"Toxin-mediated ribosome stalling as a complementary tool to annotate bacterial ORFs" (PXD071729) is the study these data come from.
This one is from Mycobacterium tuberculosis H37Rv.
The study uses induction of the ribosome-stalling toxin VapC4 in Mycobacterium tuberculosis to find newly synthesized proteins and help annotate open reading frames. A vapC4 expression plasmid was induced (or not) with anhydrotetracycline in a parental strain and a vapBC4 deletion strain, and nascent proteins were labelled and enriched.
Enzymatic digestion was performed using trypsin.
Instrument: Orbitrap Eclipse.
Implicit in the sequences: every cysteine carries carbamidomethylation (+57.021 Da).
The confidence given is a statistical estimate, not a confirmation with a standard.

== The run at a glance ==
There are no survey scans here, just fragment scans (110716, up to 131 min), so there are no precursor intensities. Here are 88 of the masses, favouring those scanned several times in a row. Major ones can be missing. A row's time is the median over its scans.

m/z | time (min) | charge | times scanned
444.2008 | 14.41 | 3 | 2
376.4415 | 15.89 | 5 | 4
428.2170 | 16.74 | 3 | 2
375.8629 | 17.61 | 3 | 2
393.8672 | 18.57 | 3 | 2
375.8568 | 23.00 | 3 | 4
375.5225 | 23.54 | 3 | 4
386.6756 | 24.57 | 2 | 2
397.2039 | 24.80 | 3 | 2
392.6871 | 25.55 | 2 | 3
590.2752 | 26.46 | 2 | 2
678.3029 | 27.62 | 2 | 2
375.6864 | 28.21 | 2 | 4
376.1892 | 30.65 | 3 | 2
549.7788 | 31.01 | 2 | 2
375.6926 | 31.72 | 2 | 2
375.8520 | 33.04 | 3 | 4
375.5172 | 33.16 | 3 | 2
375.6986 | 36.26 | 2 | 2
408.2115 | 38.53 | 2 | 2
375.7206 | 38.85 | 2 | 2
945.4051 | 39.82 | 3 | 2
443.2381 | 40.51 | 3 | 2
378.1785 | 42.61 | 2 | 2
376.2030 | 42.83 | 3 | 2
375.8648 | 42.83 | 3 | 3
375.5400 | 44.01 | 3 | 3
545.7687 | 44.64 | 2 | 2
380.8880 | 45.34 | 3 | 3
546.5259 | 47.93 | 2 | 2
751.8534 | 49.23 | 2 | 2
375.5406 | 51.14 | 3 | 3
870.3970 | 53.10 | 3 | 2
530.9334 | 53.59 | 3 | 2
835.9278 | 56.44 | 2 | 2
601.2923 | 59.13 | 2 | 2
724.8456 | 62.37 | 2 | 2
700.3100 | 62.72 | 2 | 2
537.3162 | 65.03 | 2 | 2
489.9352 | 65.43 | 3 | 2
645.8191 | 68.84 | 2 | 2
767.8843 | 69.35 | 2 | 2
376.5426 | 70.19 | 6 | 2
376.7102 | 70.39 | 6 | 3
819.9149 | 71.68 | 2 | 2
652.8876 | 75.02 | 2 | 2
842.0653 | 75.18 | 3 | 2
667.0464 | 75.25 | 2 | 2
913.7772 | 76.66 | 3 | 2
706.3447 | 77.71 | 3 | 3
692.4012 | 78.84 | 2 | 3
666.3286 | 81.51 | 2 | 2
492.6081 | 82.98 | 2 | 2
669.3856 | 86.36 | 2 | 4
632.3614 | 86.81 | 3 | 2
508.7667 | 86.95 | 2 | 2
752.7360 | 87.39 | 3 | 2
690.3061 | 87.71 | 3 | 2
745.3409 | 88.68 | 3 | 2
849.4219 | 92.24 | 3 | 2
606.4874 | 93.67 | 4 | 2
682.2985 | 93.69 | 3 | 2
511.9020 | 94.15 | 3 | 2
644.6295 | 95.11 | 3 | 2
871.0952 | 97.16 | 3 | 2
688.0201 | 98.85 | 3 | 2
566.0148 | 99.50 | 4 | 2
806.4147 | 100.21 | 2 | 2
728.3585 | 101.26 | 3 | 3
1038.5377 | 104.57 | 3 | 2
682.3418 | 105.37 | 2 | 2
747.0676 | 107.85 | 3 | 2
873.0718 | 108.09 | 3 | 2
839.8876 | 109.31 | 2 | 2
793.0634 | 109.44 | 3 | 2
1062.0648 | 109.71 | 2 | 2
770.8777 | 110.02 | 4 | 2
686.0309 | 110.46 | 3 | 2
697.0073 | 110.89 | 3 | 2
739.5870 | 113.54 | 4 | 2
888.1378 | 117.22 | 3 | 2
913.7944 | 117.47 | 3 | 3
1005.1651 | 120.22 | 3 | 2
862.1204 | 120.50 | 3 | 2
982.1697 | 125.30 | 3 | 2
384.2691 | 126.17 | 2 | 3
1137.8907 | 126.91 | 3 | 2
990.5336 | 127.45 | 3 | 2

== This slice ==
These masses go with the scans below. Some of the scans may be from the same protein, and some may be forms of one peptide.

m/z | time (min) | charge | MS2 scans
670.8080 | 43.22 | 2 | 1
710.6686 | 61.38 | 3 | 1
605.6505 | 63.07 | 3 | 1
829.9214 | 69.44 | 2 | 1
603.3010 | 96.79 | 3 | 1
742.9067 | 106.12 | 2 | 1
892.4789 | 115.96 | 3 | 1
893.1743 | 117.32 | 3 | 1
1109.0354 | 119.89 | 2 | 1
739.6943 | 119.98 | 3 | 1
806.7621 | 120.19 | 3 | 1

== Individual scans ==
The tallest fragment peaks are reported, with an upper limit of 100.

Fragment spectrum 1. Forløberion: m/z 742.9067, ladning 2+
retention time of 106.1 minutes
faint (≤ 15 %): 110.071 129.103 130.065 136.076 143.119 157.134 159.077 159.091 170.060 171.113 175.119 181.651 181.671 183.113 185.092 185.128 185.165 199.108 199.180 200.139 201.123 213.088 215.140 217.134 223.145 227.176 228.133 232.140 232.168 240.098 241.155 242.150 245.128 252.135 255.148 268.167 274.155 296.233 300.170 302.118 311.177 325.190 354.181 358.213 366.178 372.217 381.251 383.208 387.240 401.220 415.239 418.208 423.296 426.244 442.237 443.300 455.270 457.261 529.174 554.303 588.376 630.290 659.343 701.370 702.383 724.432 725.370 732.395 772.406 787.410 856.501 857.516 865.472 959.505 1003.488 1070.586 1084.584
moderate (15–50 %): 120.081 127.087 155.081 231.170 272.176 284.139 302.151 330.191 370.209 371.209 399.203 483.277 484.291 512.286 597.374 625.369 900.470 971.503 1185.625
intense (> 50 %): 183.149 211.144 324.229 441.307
Assignment: WLTIAQAFAGPPGR
Estimated confidence: very high
Close rivals: none found
From: Uncharacterized protein Rv0036c (Rv0036c, P9WM91)
Fragment ions:
175.119 → y1
232.140 → y2
426.244 → y4
554.303 → y6
701.370 → y7
772.406 → y8
900.470 → y9
971.503 → y10
1084.584 → y11
1185.625 → y12
300.170 → b2
401.220 → b3
383.208 → b3-H2O
272.176 → a2
120.081 → immonium F
159.091 → immonium W

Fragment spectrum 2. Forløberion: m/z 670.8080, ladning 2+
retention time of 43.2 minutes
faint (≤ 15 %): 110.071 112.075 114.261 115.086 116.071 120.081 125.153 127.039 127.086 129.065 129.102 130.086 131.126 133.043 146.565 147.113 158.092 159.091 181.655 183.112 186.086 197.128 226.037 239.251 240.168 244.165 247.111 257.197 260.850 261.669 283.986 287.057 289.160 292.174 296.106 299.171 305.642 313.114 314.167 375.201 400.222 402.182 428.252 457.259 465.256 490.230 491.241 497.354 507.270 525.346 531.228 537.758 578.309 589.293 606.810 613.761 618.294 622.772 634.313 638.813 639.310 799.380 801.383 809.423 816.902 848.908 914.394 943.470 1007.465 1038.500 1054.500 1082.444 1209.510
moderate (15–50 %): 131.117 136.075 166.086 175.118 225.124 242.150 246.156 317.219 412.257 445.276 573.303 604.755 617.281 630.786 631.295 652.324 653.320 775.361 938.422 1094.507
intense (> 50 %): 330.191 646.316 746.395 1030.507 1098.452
Assignment: VM(ox)SGGM(ox)PAAAFGGR
Estimated confidence: high
Close rivals: none found
From: Glutamate-1-semialdehyde 2,1-aminomutase (hemL, P9WMN9)
Fragment ions:
175.118 → y1
289.160 → y3
507.270 → y5
578.309 → y6
746.395 → y8
1007.465 → y11
1094.507 → y12
247.111 → b2
158.092 → y1-NH3
943.470 → y11-CH4SO
1030.507 → y12-CH4SO
183.112 → b2-CH4SO
638.813 → precursor-CH4SO 2+
120.081 → immonium F
639.310 → precursor-CH4SO 2+ 13C
Likely co-fragmented peptide: LQCYEGVDEAR/2 at m/z 670.30, with b2 242.150, y2 246.156, y3 375.201, b3 402.182, y5 589.293, y6 646.316, y7 775.361, y8 938.422, y9 1098.452

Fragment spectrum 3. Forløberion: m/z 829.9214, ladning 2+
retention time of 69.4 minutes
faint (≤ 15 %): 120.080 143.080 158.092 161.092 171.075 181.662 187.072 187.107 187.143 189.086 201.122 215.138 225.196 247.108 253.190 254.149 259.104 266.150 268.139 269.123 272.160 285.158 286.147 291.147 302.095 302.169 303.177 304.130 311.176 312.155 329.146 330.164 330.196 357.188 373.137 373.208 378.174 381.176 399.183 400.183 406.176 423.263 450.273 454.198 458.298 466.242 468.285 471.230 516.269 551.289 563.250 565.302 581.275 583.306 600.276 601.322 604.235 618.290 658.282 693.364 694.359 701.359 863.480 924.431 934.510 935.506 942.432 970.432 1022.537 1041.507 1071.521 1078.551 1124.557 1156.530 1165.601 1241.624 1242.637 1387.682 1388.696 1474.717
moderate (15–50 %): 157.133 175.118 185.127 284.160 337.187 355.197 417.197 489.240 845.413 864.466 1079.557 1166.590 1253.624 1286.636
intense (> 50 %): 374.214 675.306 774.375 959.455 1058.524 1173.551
Assignment: ALSTLDVNAVGEDAQR
Estimated confidence: very high
Close rivals: none found
From: Uncharacterized protein Rv0036c (Rv0036c, P9WM91)
Fragment ions:
175.118 → y1
303.177 → y2
374.214 → y3
489.240 → y4
618.290 → y5
675.306 → y6
774.375 → y7
845.413 → y8
959.455 → y9
1058.524 → y10
1173.551 → y11
1286.636 → y12
1387.682 → y13
1474.717 → y14
185.127 → b2
272.160 → b3
373.208 → b4
601.322 → b6
158.092 → y1-NH3
357.188 → y3-NH3
471.230 → y4-H2O
600.276 → y5-H2O
658.282 → y6-NH3
942.432 → y9-NH3
1041.507 → y10-NH3
1156.530 → y11-NH3
254.149 → b3-H2O
355.197 → b4-H2O
468.285 → b5-H2O
583.306 → b6-H2O
157.133 → a2
161.092 → ST-CO internal
171.075 → ST-H2O internal
187.072 → GE internal
187.143 → TL-CO internal
189.086 → ST internal
201.122 → LS internal
215.138 → TL internal
284.160 → LST-H2O internal
285.158 → VNA internal
302.169 → LST internal
312.155 → TLD-H2O internal
329.146 → DVN internal
330.164 → TLD internal
373.137 → GEDA internal
400.183 → DVNA internal
417.197 → STLD internal
1388.696 → y13 13C

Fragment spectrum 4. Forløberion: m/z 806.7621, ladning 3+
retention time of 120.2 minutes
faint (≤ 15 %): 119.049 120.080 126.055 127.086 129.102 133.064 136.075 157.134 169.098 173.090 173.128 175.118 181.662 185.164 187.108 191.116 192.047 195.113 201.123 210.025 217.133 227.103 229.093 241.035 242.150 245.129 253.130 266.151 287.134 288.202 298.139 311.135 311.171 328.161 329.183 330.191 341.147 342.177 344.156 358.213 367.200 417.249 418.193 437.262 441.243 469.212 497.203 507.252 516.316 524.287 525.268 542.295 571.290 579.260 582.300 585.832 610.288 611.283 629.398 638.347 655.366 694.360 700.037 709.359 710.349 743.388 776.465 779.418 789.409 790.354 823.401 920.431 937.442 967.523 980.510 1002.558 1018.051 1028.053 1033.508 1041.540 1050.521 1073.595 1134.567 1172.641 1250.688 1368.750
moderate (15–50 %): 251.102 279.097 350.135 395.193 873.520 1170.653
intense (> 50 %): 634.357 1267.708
Assignment: DYAFIVNNLTPPAEPFLVELR
Estimated confidence: very high
Close rivals: none found
From: Uncharacterized protein Rv0036c (Rv0036c, P9WM91)
Fragment ions:
175.118 → y1
288.202 → y2
417.249 → y3
516.316 → y4
629.398 → y5
776.465 → y6
873.520 → y7
437.262 → y7 2+
1002.558 → y8
1073.595 → y9
1170.653 → y10
585.832 → y10 2+
1267.708 → y11
634.357 → y11 2+
1368.750 → y12
279.097 → b2
350.135 → b3
497.203 → b4
610.288 → b5
709.359 → b6
823.401 → b7
937.442 → b8
1050.521 → b9
1250.688 → y11-NH3
1033.508 → b9-NH3
251.102 → a2
469.212 → a4
169.098 → PA internal
195.113 → PP internal
217.133 → PF-CO internal
227.103 → EP internal
229.093 → NN internal
245.129 → PF internal
266.151 → PPA internal
298.139 → PAE internal
311.171 → NLT-H2O internal
328.161 → VNN internal
329.183 → NLT internal
342.177 → NNL internal
358.213 → PFL internal
367.200 → TPPA internal
395.193 → PPAE internal
441.243 → IVNN internal
120.080 → immonium F
136.075 → immonium Y

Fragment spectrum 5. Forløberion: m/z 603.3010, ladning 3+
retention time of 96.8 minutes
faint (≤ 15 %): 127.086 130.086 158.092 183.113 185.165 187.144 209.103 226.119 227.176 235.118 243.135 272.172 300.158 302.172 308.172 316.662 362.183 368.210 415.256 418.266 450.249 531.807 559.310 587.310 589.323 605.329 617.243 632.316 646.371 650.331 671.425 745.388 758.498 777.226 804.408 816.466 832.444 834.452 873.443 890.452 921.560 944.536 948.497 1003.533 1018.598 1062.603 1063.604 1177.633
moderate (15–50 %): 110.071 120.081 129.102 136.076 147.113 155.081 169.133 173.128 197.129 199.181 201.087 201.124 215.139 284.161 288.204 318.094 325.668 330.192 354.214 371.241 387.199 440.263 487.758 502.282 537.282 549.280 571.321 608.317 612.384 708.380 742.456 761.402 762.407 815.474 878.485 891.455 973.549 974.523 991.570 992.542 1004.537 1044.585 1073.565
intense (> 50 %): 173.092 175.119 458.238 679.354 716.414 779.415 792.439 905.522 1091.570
Assignment: AESDDLDALVAHLPADR
Estimated confidence: very high
Close rivals: none found
From: Uncharacterized protein Rv0036c (Rv0036c, P9WM91)
Fragment ions:
175.119 → y1
458.238 → y4
571.321 → y5
708.380 → y6
779.415 → y7
878.485 → y8
991.570 → y9
1062.603 → y10
531.807 → y10 2+
1177.633 → y11
589.323 → y11 2+
804.408 → y15 2+
201.087 → b2
158.092 → y1-NH3
761.402 → y7-H2O
173.092 → a2
300.158 → LDA internal
308.172 → VAH internal
318.094 → SDD internal
110.071 → immonium H
1063.604 → y10 13C
Likely co-fragmented peptide: PVSQHTIAGTVLTMPVR/3 at m/z 603.00, with b2 197.129, b3 284.161, y3 371.241, y4 502.282, b5 549.280, y6 716.414, b8 834.452, y9 973.549, y10 1044.585

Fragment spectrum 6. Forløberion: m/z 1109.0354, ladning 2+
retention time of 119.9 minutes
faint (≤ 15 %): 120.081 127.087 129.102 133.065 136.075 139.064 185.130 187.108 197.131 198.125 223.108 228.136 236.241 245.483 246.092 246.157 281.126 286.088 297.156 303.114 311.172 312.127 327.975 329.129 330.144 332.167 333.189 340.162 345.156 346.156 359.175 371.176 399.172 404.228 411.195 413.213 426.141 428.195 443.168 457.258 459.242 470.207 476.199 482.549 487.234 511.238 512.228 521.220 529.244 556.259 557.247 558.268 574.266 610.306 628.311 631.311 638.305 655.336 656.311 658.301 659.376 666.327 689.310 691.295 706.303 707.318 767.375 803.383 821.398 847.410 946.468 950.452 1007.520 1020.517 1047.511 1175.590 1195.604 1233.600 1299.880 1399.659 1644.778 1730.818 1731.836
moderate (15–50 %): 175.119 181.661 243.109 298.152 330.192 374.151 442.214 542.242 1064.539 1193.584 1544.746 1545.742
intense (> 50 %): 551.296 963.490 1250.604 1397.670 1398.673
Assignment: AGNMLSVFFGETPVTDFASAR
Estimated confidence: very high
Close rivals: none found
From: Glutamate-1-semialdehyde 2,1-aminomutase (hemL, P9WMN9)
Fragment ions:
175.119 → y1
246.157 → y2
333.189 → y3
404.228 → y4
551.296 → y5
666.327 → y6
767.375 → y7
963.490 → y9
1064.539 → y10
1193.584 → y11
1250.604 → y12
1397.670 → y13
1544.746 → y14
243.109 → b3
374.151 → b4
487.234 → b5
574.266 → b6
946.468 → y9-NH3
1047.511 → y10-NH3
470.207 → b5-NH3
556.259 → b6-H2O
656.311 → b7-NH3
803.383 → b8-NH3
950.452 → b9-NH3
346.156 → a4
459.242 → a5
187.108 → SV internal
246.092 → NM internal
303.114 → GNM internal
332.167 → MLS internal
359.175 → NML internal
631.311 → PVTDFA internal
120.081 → immonium F
1398.673 → y13 13C
1545.742 → y14 13C

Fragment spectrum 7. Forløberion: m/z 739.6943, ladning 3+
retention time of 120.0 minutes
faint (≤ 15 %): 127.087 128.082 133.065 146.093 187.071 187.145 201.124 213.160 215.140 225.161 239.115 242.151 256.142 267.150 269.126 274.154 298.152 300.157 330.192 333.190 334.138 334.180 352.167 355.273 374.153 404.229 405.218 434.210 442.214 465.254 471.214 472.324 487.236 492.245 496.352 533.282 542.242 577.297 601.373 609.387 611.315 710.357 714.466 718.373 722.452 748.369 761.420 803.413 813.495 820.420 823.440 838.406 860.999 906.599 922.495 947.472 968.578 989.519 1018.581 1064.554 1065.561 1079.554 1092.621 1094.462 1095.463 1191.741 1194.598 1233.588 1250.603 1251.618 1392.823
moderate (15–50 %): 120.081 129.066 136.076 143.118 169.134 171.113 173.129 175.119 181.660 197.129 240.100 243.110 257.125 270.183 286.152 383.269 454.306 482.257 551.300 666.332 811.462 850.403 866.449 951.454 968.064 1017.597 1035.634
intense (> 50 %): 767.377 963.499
The same neutral mass as scan 6, in a different charge state and at about the same time. Shared peaks include scan 6's y3, y4, y5, y6, y7, y9, y10 and y12.
Assignment: AGNMLSVFFGETPVTDFASAR
Estimated confidence: very high
Close rivals: none found
From: Glutamate-1-semialdehyde 2,1-aminomutase (hemL, P9WMN9)
Fragment ions:
175.119 → y1
333.190 → y3
404.229 → y4
551.300 → y5
666.332 → y6
767.377 → y7
866.449 → y8
963.499 → y9
482.257 → y9 2+
1064.554 → y10
1250.603 → y12
129.066 → b2
243.110 → b3
374.153 → b4
487.236 → b5
820.420 → b8
533.282 → y5-H2O
267.150 → y5-H2O 2+
1233.588 → y12-NH3
334.180 → SVF internal
352.167 → FFG internal
120.081 → immonium F
1065.561 → y10 13C

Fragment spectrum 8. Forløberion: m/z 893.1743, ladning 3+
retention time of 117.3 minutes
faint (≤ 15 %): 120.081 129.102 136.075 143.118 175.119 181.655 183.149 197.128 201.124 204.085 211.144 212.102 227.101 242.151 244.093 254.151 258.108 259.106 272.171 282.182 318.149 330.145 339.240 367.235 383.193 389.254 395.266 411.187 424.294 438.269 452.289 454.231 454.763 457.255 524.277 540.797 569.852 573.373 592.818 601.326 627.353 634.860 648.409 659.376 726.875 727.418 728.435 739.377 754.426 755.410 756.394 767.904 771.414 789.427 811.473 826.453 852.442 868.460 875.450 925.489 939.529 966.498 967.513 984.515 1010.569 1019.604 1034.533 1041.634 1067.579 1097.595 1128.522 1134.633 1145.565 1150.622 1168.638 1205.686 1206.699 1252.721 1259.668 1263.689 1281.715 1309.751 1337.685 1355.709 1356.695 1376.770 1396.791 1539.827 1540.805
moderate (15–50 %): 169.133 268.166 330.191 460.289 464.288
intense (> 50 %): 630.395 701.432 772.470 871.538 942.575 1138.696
Assignment: LAPLGPVYQAGTLSGNPVAVAAGLATLR
Estimated confidence: very high
Close rivals: none found
From: Glutamate-1-semialdehyde 2,1-aminomutase (hemL, P9WMN9)
Fragment ions:
175.119 → y1
389.254 → y3
460.289 → y4
573.373 → y5
630.395 → y6
701.432 → y7
772.470 → y8
871.538 → y9
942.575 → y10
1041.634 → y11
1138.696 → y12
569.852 → y12 2+
1309.751 → y14
1396.791 → y15
282.182 → b3
395.266 → b4
452.289 → b5
648.409 → b7
811.473 → b8
939.529 → b9
1010.569 → b10
1168.638 → b12
1281.715 → b13
1539.827 → b16
1150.622 → b12-H2O
424.294 → a5
169.133 → PV-CO internal
183.149 → PL-CO internal
197.128 → PV internal
201.124 → LS internal
211.144 → PL internal
212.102 → NP internal
242.151 → AVA internal
254.151 → GPV internal
259.106 → SGN internal
268.166 → PLG internal
367.235 → LGPV internal
438.269 → PVAVA internal
464.288 → PLGPV internal
627.353 → PLGPVY internal
136.075 → immonium Y

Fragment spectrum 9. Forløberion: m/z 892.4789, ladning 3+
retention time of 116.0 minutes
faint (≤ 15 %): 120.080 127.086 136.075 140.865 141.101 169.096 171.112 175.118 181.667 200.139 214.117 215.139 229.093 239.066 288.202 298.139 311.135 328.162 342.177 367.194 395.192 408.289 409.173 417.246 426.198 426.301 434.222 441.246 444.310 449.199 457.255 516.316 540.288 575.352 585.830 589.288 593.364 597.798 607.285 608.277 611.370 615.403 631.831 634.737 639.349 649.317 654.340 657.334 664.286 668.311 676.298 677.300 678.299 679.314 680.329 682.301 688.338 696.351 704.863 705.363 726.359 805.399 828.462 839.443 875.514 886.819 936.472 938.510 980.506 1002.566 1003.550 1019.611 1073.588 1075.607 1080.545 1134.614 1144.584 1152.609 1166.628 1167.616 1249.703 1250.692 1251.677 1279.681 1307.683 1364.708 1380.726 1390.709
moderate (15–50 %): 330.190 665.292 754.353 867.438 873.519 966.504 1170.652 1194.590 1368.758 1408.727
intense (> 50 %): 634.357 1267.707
Against scan 4, the neutral mass is about 257.15 Da heavier. The peaks in common include scan 4's y7, y8, y9, y10, y10 2+, y11, y11 2+ and y12. Moved by the same mass: that scan's b3 to 607.285 (b5 here), b4 to 754.353 (b6 here), b5 to 867.438 (b7 here), b6 to 966.504 (b8 here), b7 to 1080.545 (b9 here).
Assignment: TRDYAFIVNNLTPPAEPFLVELR
Estimated confidence: very high
Close rivals: none found
From: Uncharacterized protein Rv0036c (Rv0036c, P9WM91)
Fragment ions:
175.118 → y1
288.202 → y2
417.246 → y3
516.316 → y4
873.519 → y7
1002.566 → y8
1073.588 → y9
1170.652 → y10
585.830 → y10 2+
1267.707 → y11
634.357 → y11 2+
1368.758 → y12
607.285 → b5
754.353 → b6
867.438 → b7
434.222 → b7 2+
966.504 → b8
1080.545 → b9
1194.590 → b10
597.798 → b10 2+
1307.683 → b11
654.340 → b11 2+
1408.727 → b12
704.863 → b12 2+
1249.703 → y11-H2O
1250.692 → y11-NH3
589.288 → b10-NH3 2+
1390.709 → b12-H2O
696.351 → b12-NH3 2+
726.359 → a6
839.443 → a7
938.510 → a8
1279.681 → a11
1380.726 → a12
141.101 → PA-CO internal
169.096 → PA internal
214.117 → VN internal
215.139 → LT internal
229.093 → NN internal
298.139 → PAE internal
328.162 → VNN internal
342.177 → NNL internal
395.192 → PPAE internal
441.246 → IVNN internal
120.080 → immonium F
136.075 → immonium Y
705.363 → b12 2+ 13C

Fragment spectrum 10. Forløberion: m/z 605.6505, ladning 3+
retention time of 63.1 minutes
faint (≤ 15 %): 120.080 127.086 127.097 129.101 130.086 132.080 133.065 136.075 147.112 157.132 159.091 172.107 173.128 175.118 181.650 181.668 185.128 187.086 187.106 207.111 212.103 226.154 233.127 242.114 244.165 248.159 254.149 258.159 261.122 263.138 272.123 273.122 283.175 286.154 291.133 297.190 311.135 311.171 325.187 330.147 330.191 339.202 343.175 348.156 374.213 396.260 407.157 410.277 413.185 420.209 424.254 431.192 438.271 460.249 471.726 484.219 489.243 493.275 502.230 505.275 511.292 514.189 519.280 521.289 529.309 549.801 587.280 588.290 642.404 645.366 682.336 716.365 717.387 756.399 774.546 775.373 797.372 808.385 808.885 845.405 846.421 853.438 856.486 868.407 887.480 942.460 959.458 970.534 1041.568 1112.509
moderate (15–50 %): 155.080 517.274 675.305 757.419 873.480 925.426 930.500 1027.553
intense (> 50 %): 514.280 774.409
Compared with scan 3, the neutral mass is about 156.10 Da heavier. Recurring here: scan 3's y1, y3, y4, y6, y8 and y9. Moved by the same mass: that scan's b4 to 529.309 (b5 here), b6 to 757.419 (b7 here).
Assignment: RALSTLDVNAVGEDAQR
Estimated confidence: high
Close rivals: none found
From: Uncharacterized protein Rv0036c (Rv0036c, P9WM91)
Fragment ions:
175.118 → y1
374.213 → y3
489.243 → y4
675.305 → y6
845.405 → y8
959.458 → y9
587.280 → y11 2+
529.309 → b5
642.404 → b6
757.419 → b7
856.486 → b8
970.534 → b9
1041.568 → b10
521.289 → b10 2+
286.154 → y2-NH3
471.726 → y9-NH3 2+
511.292 → b5-H2O
Likely co-fragmented peptide: LAPGVGLSGAVDR/2 at m/z 606.34, with b2 185.128, b4 339.202, b5 438.271, y4 460.249, y5 517.274, y7 717.387, y8 774.409, y9 873.480, y10 930.500, y11 1027.553

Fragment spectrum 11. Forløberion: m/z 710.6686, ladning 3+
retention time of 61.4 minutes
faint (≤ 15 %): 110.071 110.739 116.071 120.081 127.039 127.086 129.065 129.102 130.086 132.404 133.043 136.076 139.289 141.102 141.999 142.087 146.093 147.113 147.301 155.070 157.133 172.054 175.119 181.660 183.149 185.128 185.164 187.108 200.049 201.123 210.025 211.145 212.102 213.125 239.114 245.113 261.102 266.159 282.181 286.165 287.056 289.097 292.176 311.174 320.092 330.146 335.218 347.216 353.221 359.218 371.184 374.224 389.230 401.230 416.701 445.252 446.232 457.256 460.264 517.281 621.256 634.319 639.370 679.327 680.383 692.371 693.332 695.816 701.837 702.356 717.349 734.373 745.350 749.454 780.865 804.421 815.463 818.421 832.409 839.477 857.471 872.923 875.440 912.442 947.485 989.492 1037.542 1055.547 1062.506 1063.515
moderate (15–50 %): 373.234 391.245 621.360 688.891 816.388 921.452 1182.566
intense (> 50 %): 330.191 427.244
Assignment: AGCPIAAVSVEAGDEQDRER
Estimated confidence: very high
Close rivals: none found
From: Uncharacterized HTH-type transcriptional regulator Rv0196 (Rv0196, P9WME1)
Fragment ions:
175.119 → y1
460.264 → y3
416.701 → y6 2+
695.816 → y12 2+
745.350 → y13 2+
780.865 → y14 2+
816.388 → y15 2+
872.923 → y16 2+
921.452 → y17 2+
129.065 → b2
289.097 → b3
912.442 → y17-H2O 2+
261.102 → a3
133.043 → immonium C(cam)

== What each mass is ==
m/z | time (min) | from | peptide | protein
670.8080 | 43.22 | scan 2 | VM(ox)SGGM(ox)PAAAFGGR | hemL
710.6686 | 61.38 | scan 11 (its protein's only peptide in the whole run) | AGCPIAAVSVEAGDEQDRER | Rv0196 (rests on one peptide)
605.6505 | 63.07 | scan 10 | RALSTLDVNAVGEDAQR | Rv0036c
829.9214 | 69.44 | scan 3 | ALSTLDVNAVGEDAQR | Rv0036c
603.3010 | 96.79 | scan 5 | AESDDLDALVAHLPADR | Rv0036c
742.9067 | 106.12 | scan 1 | WLTIAQAFAGPPGR | Rv0036c
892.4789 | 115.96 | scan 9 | TRDYAFIVNNLTPPAEPFLVELR | Rv0036c
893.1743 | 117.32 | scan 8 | LAPLGPVYQAGTLSGNPVAVAAGLATLR | hemL
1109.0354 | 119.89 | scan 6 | AGNMLSVFFGETPVTDFASAR | hemL
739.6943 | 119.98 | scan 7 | AGNMLSVFFGETPVTDFASAR | hemL
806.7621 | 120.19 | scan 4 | DYAFIVNNLTPPAEPFLVELR | Rv0036c

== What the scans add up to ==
- Scans 1, 3, 4, 5, 9 and 10: 6 peptides of Uncharacterized protein Rv0036c (Rv0036c, P9WM91). These scans cover residues 13-29, 170-192 and 225-255 of its 257 residues.
- Scans 2, 6, 7 and 8: 3 peptides of Glutamate-1-semialdehyde 2,1-aminomutase (hemL, P9WMN9). These scans cover residues 298-311, 318-345 and 382-402 of its 462 residues.